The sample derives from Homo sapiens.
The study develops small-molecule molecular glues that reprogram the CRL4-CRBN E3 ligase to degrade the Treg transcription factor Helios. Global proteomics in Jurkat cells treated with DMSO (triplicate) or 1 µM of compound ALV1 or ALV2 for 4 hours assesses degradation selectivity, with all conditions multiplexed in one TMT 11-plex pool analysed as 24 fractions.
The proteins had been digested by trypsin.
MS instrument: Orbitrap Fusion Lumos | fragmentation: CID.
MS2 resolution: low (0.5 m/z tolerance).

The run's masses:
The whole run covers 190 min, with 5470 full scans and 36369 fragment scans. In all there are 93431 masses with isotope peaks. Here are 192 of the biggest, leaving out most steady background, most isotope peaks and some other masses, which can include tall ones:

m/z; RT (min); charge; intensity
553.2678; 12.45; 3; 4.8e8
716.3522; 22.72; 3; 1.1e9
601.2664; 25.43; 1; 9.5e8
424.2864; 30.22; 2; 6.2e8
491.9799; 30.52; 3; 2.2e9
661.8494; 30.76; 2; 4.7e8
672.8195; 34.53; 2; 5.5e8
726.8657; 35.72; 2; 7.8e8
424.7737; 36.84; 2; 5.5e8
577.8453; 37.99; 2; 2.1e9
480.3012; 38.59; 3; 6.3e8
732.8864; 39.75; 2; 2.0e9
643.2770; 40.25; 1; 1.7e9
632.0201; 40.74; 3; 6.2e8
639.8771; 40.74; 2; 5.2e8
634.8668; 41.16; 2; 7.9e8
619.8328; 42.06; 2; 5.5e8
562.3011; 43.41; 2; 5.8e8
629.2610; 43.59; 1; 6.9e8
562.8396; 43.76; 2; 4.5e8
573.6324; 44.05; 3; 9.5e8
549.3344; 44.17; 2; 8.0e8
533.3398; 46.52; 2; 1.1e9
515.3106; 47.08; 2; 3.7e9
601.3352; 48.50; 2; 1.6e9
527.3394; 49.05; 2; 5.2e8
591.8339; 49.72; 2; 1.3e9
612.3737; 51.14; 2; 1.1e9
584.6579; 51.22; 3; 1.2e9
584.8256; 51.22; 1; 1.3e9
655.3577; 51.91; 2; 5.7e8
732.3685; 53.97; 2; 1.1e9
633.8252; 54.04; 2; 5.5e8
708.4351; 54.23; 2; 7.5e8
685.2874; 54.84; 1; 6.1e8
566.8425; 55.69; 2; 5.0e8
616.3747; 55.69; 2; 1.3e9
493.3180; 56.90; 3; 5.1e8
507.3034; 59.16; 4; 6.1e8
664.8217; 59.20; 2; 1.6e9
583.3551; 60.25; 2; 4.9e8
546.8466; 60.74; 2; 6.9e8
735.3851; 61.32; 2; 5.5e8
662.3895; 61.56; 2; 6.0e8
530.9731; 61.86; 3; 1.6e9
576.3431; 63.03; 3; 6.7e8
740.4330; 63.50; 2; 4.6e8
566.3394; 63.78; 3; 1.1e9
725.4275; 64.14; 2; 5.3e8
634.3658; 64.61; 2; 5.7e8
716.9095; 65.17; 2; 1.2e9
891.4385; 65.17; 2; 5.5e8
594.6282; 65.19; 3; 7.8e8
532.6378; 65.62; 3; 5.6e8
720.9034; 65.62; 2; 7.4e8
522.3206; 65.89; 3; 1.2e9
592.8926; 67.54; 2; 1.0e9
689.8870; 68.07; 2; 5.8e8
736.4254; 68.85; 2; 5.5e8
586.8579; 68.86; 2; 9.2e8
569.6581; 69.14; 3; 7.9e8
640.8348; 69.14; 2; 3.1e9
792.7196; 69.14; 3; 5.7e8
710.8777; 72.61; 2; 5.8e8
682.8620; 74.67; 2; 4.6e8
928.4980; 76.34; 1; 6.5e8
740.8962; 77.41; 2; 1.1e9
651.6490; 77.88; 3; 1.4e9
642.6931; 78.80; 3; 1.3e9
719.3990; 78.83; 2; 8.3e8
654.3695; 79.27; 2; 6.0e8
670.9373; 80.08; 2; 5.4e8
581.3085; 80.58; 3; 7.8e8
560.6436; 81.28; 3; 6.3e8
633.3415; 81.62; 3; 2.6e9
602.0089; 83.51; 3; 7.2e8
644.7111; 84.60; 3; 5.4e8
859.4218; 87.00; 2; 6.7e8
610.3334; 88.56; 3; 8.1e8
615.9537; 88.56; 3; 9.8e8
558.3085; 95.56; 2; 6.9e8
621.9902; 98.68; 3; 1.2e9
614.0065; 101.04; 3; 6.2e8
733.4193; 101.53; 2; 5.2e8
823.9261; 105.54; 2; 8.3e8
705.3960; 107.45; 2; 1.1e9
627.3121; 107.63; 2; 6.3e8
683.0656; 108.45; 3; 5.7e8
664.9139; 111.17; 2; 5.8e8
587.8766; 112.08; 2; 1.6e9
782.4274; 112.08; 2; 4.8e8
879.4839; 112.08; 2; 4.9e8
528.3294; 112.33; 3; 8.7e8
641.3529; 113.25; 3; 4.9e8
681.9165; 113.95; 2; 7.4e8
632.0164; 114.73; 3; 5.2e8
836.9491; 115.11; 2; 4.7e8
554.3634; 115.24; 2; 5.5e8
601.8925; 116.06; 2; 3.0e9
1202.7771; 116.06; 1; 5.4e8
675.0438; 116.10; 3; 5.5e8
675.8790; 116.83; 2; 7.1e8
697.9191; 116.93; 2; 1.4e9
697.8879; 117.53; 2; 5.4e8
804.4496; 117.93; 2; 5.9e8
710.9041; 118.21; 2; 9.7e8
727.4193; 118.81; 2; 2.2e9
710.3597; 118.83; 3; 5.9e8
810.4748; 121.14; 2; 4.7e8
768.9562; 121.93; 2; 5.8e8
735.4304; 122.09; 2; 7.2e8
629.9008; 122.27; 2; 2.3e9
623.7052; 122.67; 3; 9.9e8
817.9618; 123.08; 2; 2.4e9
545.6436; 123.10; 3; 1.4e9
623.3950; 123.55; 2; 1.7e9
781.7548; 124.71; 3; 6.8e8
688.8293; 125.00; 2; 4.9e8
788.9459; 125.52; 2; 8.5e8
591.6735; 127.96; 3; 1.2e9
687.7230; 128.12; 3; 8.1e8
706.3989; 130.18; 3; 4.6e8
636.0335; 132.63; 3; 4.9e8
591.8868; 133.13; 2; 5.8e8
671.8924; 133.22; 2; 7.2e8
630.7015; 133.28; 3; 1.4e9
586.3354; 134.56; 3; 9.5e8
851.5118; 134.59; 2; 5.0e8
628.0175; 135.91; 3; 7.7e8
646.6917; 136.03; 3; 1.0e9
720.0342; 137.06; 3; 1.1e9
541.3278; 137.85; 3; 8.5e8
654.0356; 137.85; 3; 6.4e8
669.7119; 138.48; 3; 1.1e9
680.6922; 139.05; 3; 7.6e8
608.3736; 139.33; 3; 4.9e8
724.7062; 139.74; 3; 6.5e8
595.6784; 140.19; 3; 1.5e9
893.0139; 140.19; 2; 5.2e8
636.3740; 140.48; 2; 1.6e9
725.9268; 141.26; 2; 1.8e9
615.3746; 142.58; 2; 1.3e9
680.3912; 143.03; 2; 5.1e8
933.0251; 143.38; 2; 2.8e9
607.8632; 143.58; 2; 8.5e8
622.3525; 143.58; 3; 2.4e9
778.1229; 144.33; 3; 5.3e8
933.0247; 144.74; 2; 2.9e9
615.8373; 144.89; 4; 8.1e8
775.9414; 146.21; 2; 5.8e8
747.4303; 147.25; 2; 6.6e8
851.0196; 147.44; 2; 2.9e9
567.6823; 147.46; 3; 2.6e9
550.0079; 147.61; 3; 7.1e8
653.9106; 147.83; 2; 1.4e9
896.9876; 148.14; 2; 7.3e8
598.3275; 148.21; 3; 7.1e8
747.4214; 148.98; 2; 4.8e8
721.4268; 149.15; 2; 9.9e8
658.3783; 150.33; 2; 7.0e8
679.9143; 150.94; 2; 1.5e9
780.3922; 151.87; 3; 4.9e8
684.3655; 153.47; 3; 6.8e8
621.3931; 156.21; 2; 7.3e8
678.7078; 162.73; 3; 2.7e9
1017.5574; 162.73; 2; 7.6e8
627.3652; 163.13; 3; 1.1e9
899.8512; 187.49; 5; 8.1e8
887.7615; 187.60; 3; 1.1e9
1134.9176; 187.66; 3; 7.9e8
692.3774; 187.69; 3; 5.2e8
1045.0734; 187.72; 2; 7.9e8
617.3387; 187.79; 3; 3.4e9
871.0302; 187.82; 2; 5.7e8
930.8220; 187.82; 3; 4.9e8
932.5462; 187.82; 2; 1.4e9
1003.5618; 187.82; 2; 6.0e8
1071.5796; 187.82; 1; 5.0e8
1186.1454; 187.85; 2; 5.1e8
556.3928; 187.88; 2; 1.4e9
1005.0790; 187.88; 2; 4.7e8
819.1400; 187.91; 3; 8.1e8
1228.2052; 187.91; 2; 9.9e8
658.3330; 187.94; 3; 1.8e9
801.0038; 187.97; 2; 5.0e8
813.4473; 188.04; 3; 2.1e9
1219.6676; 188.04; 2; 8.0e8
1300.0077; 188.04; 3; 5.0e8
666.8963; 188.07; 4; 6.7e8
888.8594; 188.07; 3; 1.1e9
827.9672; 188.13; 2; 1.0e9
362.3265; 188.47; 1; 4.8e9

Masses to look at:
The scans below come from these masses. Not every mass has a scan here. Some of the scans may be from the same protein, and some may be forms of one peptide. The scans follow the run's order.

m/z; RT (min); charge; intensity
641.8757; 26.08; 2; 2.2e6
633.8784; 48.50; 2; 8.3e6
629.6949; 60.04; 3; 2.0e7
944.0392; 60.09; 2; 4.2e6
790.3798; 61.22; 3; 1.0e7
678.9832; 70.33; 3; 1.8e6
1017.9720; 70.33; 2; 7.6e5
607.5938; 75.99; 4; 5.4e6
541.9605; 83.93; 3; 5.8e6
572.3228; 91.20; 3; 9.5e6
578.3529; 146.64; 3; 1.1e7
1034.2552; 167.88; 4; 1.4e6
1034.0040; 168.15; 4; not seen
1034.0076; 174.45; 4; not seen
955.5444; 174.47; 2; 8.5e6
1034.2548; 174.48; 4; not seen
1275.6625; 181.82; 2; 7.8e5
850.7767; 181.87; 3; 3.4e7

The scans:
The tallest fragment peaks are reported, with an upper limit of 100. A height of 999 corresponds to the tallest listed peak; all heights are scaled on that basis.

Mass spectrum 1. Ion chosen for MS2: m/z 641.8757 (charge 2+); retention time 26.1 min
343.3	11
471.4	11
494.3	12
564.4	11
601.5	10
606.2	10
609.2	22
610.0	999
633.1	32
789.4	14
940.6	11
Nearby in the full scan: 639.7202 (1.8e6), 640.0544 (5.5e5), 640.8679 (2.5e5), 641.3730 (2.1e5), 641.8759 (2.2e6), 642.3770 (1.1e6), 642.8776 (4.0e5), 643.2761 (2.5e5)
Peak identities:
343.3	b1
471.4	b2
564.4	y3
633.1	prec-H2O^2
Peptide call: (+229.16)-LQM(+15.99)TSTK(+229.16) - 90%

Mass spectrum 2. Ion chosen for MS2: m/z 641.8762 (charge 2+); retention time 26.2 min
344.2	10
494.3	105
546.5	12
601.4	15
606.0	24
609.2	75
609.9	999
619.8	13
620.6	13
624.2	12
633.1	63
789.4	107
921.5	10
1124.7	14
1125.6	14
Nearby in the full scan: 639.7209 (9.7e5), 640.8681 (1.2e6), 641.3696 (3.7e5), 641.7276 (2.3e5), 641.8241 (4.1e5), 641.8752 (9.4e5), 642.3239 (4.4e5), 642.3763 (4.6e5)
Peak identities:
601.4	b3-NH3
633.1	prec-H2O^2
789.4	b5-NH3
Peptide call: (+229.16)-LQM(+15.99)TSTK(+229.16) - 60%

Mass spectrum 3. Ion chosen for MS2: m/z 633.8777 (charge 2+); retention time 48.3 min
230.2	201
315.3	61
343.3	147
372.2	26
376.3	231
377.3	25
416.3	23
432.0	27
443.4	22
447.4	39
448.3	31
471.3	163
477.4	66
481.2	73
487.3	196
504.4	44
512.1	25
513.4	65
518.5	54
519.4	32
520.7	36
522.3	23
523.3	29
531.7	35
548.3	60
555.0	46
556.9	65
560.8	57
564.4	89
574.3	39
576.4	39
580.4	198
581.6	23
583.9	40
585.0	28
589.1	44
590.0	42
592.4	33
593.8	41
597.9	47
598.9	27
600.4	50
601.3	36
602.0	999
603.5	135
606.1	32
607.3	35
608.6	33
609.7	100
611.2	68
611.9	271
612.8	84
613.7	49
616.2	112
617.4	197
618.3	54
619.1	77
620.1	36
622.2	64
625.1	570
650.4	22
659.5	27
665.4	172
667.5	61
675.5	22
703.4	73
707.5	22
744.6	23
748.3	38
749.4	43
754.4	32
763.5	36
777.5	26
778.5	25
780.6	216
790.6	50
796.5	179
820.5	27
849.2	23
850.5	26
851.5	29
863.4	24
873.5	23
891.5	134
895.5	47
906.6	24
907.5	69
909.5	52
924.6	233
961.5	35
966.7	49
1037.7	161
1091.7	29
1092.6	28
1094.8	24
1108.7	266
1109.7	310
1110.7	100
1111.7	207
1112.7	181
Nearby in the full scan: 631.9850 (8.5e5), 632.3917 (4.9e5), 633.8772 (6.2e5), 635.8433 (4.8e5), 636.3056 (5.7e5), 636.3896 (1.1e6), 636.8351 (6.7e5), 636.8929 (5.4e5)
Compared with scan 1, the neutral mass is about 16.00 Da lighter. Recurring here: that scan's b1, b2 and y3.
Peak identities:
315.3	a1
343.3	b1
376.3	y1
377.3	y1 isotope
443.4	a2
471.3	b2
477.4	y2
564.4	y3
574.3	a3
625.1	prec-H2O^2
665.4	y4
703.4	b4
796.5	y5
873.5	b6-H2O
891.5	b6
906.6	y6-H2O
907.5	y6-NH3
924.6	y6
Peptide call: (+229.16)-LQMTSTK(+229.16) - 99%

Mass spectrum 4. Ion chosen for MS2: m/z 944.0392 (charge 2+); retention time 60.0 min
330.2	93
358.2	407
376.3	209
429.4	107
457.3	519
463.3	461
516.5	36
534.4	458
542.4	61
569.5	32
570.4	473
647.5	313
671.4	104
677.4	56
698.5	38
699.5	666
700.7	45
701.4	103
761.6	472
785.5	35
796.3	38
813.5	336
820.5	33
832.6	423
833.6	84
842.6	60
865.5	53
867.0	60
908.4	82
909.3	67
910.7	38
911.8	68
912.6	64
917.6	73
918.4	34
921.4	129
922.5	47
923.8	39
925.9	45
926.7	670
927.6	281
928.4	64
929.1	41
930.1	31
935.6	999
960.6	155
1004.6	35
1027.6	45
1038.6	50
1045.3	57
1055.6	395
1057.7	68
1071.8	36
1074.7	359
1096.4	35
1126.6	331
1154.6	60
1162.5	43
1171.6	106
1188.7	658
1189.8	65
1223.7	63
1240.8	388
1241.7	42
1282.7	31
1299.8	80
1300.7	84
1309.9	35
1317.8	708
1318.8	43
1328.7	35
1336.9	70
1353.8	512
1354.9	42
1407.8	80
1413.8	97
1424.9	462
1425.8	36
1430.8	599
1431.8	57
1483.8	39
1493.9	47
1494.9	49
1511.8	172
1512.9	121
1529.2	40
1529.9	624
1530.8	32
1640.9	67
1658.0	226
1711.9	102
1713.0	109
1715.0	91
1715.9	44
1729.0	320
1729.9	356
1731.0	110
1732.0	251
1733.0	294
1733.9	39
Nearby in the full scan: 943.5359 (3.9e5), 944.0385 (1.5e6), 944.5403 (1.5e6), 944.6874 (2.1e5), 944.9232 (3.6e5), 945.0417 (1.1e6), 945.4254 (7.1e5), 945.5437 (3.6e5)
Peak identities:
330.2	a1
358.2	b1
376.3	y1
429.4	a2
457.3	b2
463.3	y2
516.5	y3-H2O
534.4	y3
542.4	a3
570.4	b3
647.5	y4
671.4	a4
699.5	b4
700.7	b4 isotope
761.6	y5
785.5	a5
813.5	b5
832.6	y6
833.6	y6 isotope
960.6	y7
1027.6	a7
1038.6	b7-NH3
1055.6	b7
1057.7	y8-NH3
1074.7	y8
1126.6	b8
1171.6	y9-NH3
1188.7	y9
1189.8	y9 isotope
1223.7	b9-NH3
1240.8	b9
1241.7	b9 isotope
1299.8	y10-H2O
1300.7	y10-NH3
1317.8	y10
1318.8	y10 isotope
1353.8	b10
1354.9	b10 isotope
1407.8	b11-NH3
1413.8	y11-NH3
1424.9	b11
1425.8	b11 isotope
1430.8	y11
1431.8	y11 isotope
1483.8	a12
1493.9	b12-H2O
1494.9	b12-NH3
1511.8	b12
1529.9	y12
1530.8	y12 isotope
Peptide call: (+229.16)-QVLENNQANLASK(+229.16) - 99%

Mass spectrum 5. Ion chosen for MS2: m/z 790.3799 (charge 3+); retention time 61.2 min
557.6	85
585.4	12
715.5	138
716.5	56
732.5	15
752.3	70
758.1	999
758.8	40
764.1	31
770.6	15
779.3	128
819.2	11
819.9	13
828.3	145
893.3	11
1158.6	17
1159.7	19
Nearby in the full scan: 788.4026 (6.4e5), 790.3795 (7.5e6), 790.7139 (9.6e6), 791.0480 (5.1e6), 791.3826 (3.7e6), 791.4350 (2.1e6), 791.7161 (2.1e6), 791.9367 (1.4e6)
Peak identities:
557.6	y9^2
585.4	y5
715.5	b4
716.5	b4 isotope
758.1	prec-H3PO4^3
779.3	y12^2 or y13-H3PO4^2
828.3	y13^2
1158.6	b8-H3PO4
Peptide call: (+229.16)-LQEDPNYS(+79.97)PQRFPNAQR - 85%

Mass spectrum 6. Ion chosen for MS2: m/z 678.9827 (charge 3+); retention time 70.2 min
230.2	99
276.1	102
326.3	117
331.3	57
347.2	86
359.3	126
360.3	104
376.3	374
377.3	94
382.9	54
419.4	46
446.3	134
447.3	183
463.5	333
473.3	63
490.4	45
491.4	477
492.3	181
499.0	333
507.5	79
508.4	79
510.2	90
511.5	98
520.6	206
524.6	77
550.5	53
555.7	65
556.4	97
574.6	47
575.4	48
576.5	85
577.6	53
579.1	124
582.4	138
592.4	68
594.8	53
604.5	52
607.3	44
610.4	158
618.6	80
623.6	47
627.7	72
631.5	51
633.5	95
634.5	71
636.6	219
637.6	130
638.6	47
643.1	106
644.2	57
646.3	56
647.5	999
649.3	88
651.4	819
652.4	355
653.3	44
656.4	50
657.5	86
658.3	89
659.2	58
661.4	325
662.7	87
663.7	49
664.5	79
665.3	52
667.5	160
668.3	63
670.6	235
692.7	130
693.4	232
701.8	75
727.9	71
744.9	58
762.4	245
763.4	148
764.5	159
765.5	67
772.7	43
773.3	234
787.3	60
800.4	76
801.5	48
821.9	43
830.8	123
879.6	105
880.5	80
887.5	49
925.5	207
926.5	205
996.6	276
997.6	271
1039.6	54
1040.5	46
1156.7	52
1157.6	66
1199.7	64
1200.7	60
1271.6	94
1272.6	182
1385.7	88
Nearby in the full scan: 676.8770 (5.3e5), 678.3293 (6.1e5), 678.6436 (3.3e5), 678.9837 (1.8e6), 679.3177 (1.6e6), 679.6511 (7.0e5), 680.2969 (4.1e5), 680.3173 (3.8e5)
Peak identities:
326.3	y3^2
331.3	b1
359.3	y1-NH3
376.3	y1
377.3	y1 isotope
382.9	y4^2
463.5	b6^2
473.3	y2-H2O
491.4	y2
492.3	y2 isotope
499.0	b7^2
511.5	y6-H2O^2
520.6	y6^2
579.1	b8^2
631.5	b4
636.6	b9^2
651.4	y3
652.4	y3 isotope
762.4	b5
763.4	b5 isotope
764.5	y4
765.5	y4 isotope
879.6	y5
925.5	b6
996.6	b7
1039.6	y6
1156.7	b8
1271.6	b9
Peptide call: (+229.16)-TENGMYAC(+57.02)DLC(+57.02)DK(+229.16) - 99%

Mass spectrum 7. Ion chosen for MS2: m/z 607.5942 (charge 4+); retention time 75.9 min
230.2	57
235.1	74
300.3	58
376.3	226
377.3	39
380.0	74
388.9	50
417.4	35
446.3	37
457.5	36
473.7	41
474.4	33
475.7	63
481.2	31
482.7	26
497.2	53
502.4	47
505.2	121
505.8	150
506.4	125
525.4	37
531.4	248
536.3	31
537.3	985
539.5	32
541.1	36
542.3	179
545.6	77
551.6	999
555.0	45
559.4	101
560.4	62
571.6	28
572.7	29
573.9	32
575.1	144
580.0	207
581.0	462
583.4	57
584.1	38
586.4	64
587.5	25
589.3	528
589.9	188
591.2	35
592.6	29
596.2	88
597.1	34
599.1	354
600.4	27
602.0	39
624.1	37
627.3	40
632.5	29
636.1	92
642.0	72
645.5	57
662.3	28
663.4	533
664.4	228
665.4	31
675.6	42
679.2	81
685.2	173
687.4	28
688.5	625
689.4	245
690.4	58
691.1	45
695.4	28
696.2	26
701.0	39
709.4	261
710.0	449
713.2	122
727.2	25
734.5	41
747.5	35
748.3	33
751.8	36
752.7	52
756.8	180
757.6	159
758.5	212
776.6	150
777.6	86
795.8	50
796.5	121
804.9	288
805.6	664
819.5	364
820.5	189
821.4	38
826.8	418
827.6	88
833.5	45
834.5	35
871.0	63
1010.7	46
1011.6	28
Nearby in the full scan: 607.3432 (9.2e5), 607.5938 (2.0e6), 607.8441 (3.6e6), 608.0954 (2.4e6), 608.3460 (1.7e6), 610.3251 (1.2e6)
Peak identities:
376.3	y1
377.3	y1 isotope
446.3	b2
537.3	y11^3
551.6	b11^3
559.4	b3
581.0	y12^3
589.3	b12^3
663.4	y4
664.4	y4 isotope
688.5	b4
689.4	b4 isotope
709.4	b9^2
713.2	y9^2
756.8	y10^2
776.6	y5
777.6	y5 isotope
804.9	y11^2
819.5	b5
820.5	b5 isotope
826.8	b11^2
1010.7	y7
1011.6	y7 isotope
Peptide call: (+229.16)-ESIEMPSGK(+229.16)PHLGTEK(+229.16) - 99%

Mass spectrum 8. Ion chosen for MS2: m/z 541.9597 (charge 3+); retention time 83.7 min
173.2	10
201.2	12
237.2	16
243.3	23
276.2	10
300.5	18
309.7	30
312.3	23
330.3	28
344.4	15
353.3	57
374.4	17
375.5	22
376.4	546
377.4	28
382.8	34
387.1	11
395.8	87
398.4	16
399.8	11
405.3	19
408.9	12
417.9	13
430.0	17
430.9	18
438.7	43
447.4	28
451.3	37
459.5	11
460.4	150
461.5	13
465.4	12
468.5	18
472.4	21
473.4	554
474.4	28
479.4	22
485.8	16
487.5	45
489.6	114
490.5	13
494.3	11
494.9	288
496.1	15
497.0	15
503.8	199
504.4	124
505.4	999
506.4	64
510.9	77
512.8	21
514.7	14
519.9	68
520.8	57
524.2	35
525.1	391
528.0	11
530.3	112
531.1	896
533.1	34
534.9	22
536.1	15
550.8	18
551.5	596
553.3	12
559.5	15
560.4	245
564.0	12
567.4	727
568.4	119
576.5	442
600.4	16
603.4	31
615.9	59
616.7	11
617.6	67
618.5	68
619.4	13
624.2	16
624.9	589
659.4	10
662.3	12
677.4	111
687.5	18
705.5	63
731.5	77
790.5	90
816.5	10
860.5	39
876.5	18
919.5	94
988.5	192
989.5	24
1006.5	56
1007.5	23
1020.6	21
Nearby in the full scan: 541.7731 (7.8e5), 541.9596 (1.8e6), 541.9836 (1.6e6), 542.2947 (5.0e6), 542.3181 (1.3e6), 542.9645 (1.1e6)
Peak identities:
353.3	y4^2
376.4	y1
377.4	y1 isotope
395.8	b5^2
451.3	b6-H2O^2
460.4	b6^2
487.5	y2-H2O
494.9	b7-H2O^2
503.8	b7^2
505.4	y2
506.4	y2 isotope
551.5	b8-H2O^2
560.4	b8^2
615.9	b9-H2O^2
618.5	y3
619.4	y3 isotope
624.9	b9^2
677.4	b4
705.5	y4
790.5	b5
919.5	b6
988.5	b7-H2O
989.5	b7-H2O isotope
1006.5	b7
1007.5	b7 isotope
Peptide call: (+229.16)-C(+57.02)ASELESLEK(+229.16) - 99%

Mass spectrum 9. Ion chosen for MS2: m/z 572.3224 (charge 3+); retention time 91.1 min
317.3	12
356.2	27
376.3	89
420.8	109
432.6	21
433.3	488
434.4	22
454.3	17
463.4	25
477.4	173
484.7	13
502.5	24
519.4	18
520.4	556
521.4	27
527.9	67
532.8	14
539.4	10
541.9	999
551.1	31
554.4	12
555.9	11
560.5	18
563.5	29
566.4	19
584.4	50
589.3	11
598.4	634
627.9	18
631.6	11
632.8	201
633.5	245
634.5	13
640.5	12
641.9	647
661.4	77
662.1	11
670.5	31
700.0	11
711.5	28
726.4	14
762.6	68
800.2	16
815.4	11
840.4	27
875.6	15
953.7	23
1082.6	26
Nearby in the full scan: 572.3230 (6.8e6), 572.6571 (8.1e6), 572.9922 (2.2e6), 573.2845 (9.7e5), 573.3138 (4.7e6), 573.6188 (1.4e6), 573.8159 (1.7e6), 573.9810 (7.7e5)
Peak identities:
356.2	b4^2
376.3	y1
420.8	b5^2
433.3	y2
434.4	y2 isotope
477.4	b6^2
520.4	y3
521.4	y3 isotope
541.9	b7^2
598.4	b8^2
632.8	b9-H2O^2
633.5	y4
634.5	y4 isotope
641.9	b9^2
661.4	b10-H2O^2
670.5	b10^2
711.5	b4
762.6	y5
840.4	b5
875.6	y6
953.7	b6
1082.6	b7
Peptide call: (+229.16)-SHWAELEISGK(+229.16) - 99%

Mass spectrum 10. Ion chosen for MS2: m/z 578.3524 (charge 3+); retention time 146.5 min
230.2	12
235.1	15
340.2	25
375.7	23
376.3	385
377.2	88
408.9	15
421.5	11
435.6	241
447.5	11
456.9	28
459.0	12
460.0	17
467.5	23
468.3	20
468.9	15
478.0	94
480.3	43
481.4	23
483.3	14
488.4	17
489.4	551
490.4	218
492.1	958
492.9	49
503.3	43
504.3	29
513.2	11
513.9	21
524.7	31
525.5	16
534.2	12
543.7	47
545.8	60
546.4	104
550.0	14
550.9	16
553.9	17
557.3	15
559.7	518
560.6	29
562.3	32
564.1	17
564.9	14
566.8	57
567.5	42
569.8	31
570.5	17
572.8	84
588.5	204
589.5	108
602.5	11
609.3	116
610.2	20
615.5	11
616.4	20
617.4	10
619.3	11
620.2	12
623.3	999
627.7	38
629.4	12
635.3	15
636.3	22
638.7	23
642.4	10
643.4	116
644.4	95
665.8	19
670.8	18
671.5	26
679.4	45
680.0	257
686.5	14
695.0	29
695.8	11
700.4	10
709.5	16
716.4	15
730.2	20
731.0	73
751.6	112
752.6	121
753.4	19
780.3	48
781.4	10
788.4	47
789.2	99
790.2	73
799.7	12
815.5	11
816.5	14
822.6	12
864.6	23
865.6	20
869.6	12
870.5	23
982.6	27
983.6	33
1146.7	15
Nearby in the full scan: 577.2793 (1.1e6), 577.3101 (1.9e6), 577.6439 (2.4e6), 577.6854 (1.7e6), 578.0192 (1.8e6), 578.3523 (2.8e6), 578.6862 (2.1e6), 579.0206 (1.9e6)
Peak identities:
376.3	y1
377.2	y1 isotope
435.6	b5^2
480.3	b2
489.4	y2
490.4	y2 isotope
492.1	b6^2
545.8	y7^2
572.8	prec-H2O^3
588.5	y3
623.3	b8^2
643.4	b3
679.4	b9^2
751.6	y4
864.6	y5
982.6	b6
Peptide call: (+229.16)-LHYPELYVLK(+229.16) - 99%

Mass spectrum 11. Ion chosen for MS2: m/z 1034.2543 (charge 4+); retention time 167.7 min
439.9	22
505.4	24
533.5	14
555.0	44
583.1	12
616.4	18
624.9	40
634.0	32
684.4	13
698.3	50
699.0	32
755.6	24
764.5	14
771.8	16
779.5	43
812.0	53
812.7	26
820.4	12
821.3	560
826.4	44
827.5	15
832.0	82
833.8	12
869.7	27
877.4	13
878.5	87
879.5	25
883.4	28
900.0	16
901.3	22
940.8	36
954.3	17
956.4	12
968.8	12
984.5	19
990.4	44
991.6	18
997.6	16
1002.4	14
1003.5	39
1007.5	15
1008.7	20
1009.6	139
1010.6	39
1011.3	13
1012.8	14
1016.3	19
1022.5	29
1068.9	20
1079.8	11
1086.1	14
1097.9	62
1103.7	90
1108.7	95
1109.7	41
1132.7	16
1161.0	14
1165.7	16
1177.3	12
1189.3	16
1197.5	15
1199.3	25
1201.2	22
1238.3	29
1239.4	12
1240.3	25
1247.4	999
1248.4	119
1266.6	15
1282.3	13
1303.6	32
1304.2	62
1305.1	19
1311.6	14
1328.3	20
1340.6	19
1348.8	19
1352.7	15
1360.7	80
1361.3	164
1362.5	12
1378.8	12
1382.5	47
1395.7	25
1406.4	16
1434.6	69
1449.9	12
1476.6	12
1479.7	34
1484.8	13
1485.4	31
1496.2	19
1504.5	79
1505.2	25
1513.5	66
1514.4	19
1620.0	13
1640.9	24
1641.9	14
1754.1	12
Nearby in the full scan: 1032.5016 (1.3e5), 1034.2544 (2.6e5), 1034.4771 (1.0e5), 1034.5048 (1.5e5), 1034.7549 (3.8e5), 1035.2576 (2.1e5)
Peak identities:
779.5	b5
821.3	b13^2
832.0	y23^3
878.5	b6
1008.7	y9-NH3
1009.6	b7
1010.6	b7 isotope
1097.9	y20^2
1108.7	b8
1109.7	b8 isotope
1238.3	y23-H2O^2
1247.4	y23^2
1360.7	y25^2
1395.7	b11-H2O
1434.6	y26^2
1513.5	y28^2
1640.9	b13
1641.9	b13 isotope
Peptide call: (+229.16)-NANSYVMVGTFNLPSDGSAVDVHINM(+15.99)EQAPIQSEPR at M+1 - 50%; alternatively (+229.16)-NANSYVMVGTFNLPSDGSAVDVHIN(+0.98)M(+15.99)EQAPIQSEPR - 25%

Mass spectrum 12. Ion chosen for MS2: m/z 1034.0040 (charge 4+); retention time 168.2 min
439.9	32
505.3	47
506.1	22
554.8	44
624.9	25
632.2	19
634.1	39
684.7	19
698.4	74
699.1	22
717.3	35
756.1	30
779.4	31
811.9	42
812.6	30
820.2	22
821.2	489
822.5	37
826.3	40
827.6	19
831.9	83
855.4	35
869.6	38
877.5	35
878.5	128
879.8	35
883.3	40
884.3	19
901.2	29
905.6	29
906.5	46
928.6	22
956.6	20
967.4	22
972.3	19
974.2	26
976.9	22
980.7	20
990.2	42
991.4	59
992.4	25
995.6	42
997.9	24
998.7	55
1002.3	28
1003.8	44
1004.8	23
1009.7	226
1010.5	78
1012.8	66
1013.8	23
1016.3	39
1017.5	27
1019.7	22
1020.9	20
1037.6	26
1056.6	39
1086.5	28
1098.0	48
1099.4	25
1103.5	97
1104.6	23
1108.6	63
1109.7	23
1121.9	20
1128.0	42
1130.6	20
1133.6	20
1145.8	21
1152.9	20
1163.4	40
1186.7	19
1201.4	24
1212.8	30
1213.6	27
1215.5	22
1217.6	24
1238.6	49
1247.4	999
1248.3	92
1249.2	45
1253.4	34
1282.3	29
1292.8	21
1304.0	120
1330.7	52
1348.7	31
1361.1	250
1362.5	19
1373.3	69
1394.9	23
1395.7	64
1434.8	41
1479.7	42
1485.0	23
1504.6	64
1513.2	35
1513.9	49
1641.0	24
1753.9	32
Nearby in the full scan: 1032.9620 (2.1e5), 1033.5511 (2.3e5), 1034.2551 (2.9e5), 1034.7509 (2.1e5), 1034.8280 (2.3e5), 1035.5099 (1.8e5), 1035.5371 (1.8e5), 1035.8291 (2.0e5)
Peak identities:
779.4	b5
821.2	b13^2
831.9	y23^3
878.5	b6
1009.7	b7
1108.6	b8
1109.7	b8 isotope
1247.4	y23^2
1304.0	y24^2
1361.1	y25^2
1395.7	b11-H2O
1485.0	y27^2
1641.0	b13
Peptide call: (+229.16)-NANSYVMVGTFNLPSDGSAVDVHINM(+15.99)EQAPIQSEPR - 90%

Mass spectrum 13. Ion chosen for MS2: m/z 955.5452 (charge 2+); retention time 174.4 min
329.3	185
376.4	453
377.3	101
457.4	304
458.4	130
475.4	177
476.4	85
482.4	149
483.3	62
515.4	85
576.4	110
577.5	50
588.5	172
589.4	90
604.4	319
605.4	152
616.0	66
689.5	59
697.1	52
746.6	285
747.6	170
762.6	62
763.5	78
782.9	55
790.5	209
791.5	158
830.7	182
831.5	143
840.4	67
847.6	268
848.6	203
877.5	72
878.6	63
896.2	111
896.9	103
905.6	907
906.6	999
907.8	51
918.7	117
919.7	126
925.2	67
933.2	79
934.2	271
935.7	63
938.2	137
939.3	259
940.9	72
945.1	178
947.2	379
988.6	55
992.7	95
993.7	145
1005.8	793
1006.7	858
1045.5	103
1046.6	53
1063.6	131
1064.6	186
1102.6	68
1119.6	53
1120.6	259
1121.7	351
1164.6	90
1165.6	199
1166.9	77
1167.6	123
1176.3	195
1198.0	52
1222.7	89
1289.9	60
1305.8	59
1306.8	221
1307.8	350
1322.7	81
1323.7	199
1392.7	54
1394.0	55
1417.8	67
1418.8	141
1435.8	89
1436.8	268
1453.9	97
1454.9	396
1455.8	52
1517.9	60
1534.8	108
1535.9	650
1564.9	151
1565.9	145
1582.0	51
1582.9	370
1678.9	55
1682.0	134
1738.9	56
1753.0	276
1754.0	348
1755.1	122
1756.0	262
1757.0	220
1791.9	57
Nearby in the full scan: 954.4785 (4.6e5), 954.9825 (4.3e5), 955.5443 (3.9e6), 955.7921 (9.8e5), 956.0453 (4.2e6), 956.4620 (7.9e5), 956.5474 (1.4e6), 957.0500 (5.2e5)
Peak identities:
329.3	b1
376.4	y1
377.3	y1 isotope
457.4	b2
475.4	y2
576.4	a3
588.5	y3
604.4	b3
605.4	b3 isotope
689.5	y4
746.6	y5
747.6	y5 isotope
762.6	a4
790.5	b4
847.6	y6
877.5	a5
905.6	b5
918.7	y7
988.6	y8-NH3
992.7	b6
1005.8	y8
1045.5	b7-H2O
1063.6	b7
1102.6	y9-H2O
1120.6	y9
1164.6	b8
1289.9	y10-NH3
1305.8	b10-NH3
1306.8	y10
1322.7	b10
1417.8	b11-H2O
1418.8	b11-NH3
1435.8	b11
1436.8	y11-NH3
1453.9	y11
1517.9	b12-NH3
1534.8	b12
1564.9	y12-NH3
1565.9	y12-NH3 isotope
1582.0	y12
Peptide call: (+229.16)-VQFWDSATGTLVK(+229.16) - 99%

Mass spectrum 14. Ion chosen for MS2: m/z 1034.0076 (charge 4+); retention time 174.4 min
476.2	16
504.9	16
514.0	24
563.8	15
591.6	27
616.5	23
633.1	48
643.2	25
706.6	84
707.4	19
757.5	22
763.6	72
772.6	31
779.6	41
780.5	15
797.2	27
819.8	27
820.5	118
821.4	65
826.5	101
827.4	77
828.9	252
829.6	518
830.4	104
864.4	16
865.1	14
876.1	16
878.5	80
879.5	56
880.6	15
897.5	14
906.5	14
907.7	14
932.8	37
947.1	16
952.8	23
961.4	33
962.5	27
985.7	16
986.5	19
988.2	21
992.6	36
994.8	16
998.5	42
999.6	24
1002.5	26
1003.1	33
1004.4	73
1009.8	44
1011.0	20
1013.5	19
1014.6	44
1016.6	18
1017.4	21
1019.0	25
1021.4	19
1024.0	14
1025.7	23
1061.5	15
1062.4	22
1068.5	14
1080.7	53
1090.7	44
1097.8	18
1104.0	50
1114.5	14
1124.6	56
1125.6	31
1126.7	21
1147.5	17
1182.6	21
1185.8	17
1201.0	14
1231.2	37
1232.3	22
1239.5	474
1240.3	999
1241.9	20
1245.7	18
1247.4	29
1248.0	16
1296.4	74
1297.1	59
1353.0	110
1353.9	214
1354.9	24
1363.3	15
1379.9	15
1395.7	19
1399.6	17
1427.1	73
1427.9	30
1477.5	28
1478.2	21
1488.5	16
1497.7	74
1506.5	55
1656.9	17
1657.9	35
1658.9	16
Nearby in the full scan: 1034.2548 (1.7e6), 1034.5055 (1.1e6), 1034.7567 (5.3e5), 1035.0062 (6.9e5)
Peak identities:
706.6	b11-H2O^2
779.6	b5
780.5	b5 isotope
826.5	y7
878.5	b6
1124.6	b8
1125.6	b8 isotope
1239.5	y23^2
1240.3	y34^3
1353.0	y25^2
Peptide call: (+229.16)-NANSYVM(+15.99)VGTFNLPSDGSAVDVHINMEQAPIQSEPR - 90%

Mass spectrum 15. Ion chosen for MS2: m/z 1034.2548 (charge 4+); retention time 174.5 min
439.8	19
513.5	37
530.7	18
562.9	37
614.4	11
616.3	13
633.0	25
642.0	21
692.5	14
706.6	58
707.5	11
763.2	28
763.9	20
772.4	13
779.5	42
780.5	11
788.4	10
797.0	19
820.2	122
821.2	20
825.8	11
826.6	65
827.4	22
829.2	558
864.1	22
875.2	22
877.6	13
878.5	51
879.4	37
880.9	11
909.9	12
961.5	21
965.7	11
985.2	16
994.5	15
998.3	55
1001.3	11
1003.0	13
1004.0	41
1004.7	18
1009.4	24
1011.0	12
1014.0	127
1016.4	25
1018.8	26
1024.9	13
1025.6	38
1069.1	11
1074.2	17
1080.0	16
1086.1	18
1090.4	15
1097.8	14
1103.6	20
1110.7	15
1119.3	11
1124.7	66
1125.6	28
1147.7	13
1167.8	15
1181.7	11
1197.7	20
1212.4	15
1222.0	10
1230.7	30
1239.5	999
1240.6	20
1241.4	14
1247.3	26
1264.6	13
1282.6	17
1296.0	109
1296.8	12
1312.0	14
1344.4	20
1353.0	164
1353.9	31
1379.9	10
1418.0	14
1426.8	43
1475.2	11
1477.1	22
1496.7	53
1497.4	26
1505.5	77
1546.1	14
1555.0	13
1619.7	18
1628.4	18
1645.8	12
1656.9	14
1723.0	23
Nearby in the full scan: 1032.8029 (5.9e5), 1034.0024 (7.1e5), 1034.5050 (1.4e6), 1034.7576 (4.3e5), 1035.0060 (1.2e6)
Peak identities:
779.5	b5
780.5	b5 isotope
820.2	b13-H2O^2 or y23-H2O^3
829.2	b13^2
875.2	y15^2
878.5	b6
1124.7	b8
1125.6	b8 isotope
1239.5	y23^2
1296.0	y24^2
1353.0	y25^2
1477.1	y27^2
1505.5	y28^2
Peptide call: (+229.16)-NANSYVM(+15.99)VGTFNLPSDGSAVDVHINMEQAPIQSEPR at M+1 - 40%; alternatively (+229.16)-NANSYVM(+15.99)VGTFNLPSDGSAVDVHIN(+0.98)MEQAPIQSEPR - 30%; alternatively (+229.16)-NANSYVM(+15.99)VGTFNLPSDGSAVDVHINMEQ(+0.98)APIQSEPR - 10%

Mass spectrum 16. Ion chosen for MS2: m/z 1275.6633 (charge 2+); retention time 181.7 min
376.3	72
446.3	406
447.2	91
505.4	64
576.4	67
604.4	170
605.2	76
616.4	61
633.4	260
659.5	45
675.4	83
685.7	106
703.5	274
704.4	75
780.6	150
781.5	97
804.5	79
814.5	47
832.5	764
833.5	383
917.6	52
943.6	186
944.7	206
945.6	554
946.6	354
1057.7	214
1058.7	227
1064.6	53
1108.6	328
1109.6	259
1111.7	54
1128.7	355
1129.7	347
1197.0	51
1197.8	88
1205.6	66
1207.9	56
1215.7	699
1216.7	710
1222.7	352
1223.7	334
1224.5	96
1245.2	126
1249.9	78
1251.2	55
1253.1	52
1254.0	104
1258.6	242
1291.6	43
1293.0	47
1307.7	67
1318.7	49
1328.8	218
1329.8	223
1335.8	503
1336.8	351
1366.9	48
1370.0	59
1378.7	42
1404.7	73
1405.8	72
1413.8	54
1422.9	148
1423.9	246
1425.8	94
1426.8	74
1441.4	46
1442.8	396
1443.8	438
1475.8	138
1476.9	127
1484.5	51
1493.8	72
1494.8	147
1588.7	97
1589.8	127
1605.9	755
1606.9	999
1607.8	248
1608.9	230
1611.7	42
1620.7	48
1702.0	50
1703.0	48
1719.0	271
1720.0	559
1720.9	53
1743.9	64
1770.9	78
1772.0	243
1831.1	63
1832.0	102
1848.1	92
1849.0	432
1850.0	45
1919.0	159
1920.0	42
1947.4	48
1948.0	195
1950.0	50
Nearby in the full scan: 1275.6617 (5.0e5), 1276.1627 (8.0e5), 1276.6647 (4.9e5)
Peak identities:
376.3	y1
446.3	b2
447.2	b2 isotope
505.4	y2
576.4	a4
604.4	b4
605.2	b4 isotope
616.4	y3-NH3
633.4	y3
675.4	a5
703.5	b5
704.4	b5 isotope
780.6	y4
781.5	y4 isotope
804.5	a6
814.5	b6-H2O
832.5	b6
833.5	b6 isotope
917.6	a7
943.6	y5
945.6	b7
946.6	b7 isotope
1057.7	y6
1108.6	b8
1109.6	b8 isotope
1111.7	y7-NH3
1128.7	y7
1197.8	y8-H2O
1205.6	b9-NH3
1215.7	y8
1222.7	b9
1223.7	b9 isotope
1307.7	a10
1318.7	b10-NH3
1328.8	y9
1329.8	y9 isotope
1335.8	b10
1336.8	b10 isotope
1404.7	b11-H2O
1422.9	b11
1425.8	y10-NH3
1426.8	y10-NH3 isotope
1442.8	y10
1443.8	y10 isotope
1475.8	b12-H2O
1476.9	b12-H2O isotope
1493.8	b12
1589.8	b13-H2O
1605.9	y11
1702.0	y12-NH3
1703.0	y12-NH3 isotope
1719.0	y12
1770.9	b14
1831.1	y13-NH3
1848.1	y13
Peptide call: (+229.16)-TDGTVEIYNLSANYFQEK(+229.16) - 99%

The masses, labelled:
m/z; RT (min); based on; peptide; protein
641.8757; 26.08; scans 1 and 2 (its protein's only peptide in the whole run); (+229.16)-LQM(+15.99)TSTK(+229.16); ANKRD54 (rests on one peptide)
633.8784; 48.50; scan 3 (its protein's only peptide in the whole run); (+229.16)-LQMTSTK(+229.16); ANKRD54 (rests on one peptide)
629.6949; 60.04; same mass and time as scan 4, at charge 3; (+229.16)-QVLENNQANLASK(+229.16); ZEB1
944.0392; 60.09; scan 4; (+229.16)-QVLENNQANLASK(+229.16); ZEB1
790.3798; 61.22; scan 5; (+229.16)-LQEDPNYS(+79.97)PQRFPNAQR; BAG6
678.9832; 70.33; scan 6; (+229.16)-TENGMYAC(+57.02)DLC(+57.02)DK(+229.16); ZEB1
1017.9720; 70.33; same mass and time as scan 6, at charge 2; (+229.16)-TENGMYAC(+57.02)DLC(+57.02)DK(+229.16); ZEB1
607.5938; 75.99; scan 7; (+229.16)-ESIEMPSGK(+229.16)PHLGTEK(+229.16); CNOT6
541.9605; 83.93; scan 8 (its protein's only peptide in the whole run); (+229.16)-C(+57.02)ASELESLEK(+229.16); NDC80 (rests on one peptide)
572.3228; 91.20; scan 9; (+229.16)-SHWAELEISGK(+229.16); CNOT6
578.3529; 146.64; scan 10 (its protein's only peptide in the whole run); (+229.16)-LHYPELYVLK(+229.16); CDC25A (rests on one peptide)
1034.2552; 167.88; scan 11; (+229.16)-NANSYVMVGTFNLPSDGSAVDVHINM(+15.99)EQAPIQSEPR at M+1 (uncertain); BAG6, if the peptide is right
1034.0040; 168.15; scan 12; (+229.16)-NANSYVMVGTFNLPSDGSAVDVHINM(+15.99)EQAPIQSEPR; BAG6
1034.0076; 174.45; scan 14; (+229.16)-NANSYVM(+15.99)VGTFNLPSDGSAVDVHINMEQAPIQSEPR; BAG6
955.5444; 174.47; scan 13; (+229.16)-VQFWDSATGTLVK(+229.16); UTP4
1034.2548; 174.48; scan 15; (+229.16)-NANSYVM(+15.99)VGTFNLPSDGSAVDVHINMEQAPIQSEPR at M+1 (uncertain); BAG6
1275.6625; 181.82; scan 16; (+229.16)-TDGTVEIYNLSANYFQEK(+229.16); UTP4
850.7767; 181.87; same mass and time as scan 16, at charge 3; (+229.16)-TDGTVEIYNLSANYFQEK(+229.16); UTP4

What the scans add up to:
- Scans 4 and 6: 2 peptides of Zinc finger E-box-binding homeobox 1 (ZEB1, P37275). These scans cover residues 427-439 and 899-911 of its 1124 residues.
- Scans 5, 12, 14 and 15: 2 peptides of Large proline-rich protein BAG6 (BAG6, P46379). These scans cover residues 128-163 and 1110-1126 of its 1132 residues. Scan 11 may belong here too.
- Scans 7 and 9: 2 peptides of CCR4-NOT transcription complex subunit 6 (CNOT6, Q9ULM6). These scans cover residues 29-39 and 337-352 of its 557 residues.
- Scans 13 and 16: 2 peptides of U3 small nucleolar RNA-associated protein 4 homolog (UTP4, Q969X6). These scans cover residues 36-53 and 218-230 of its 686 residues.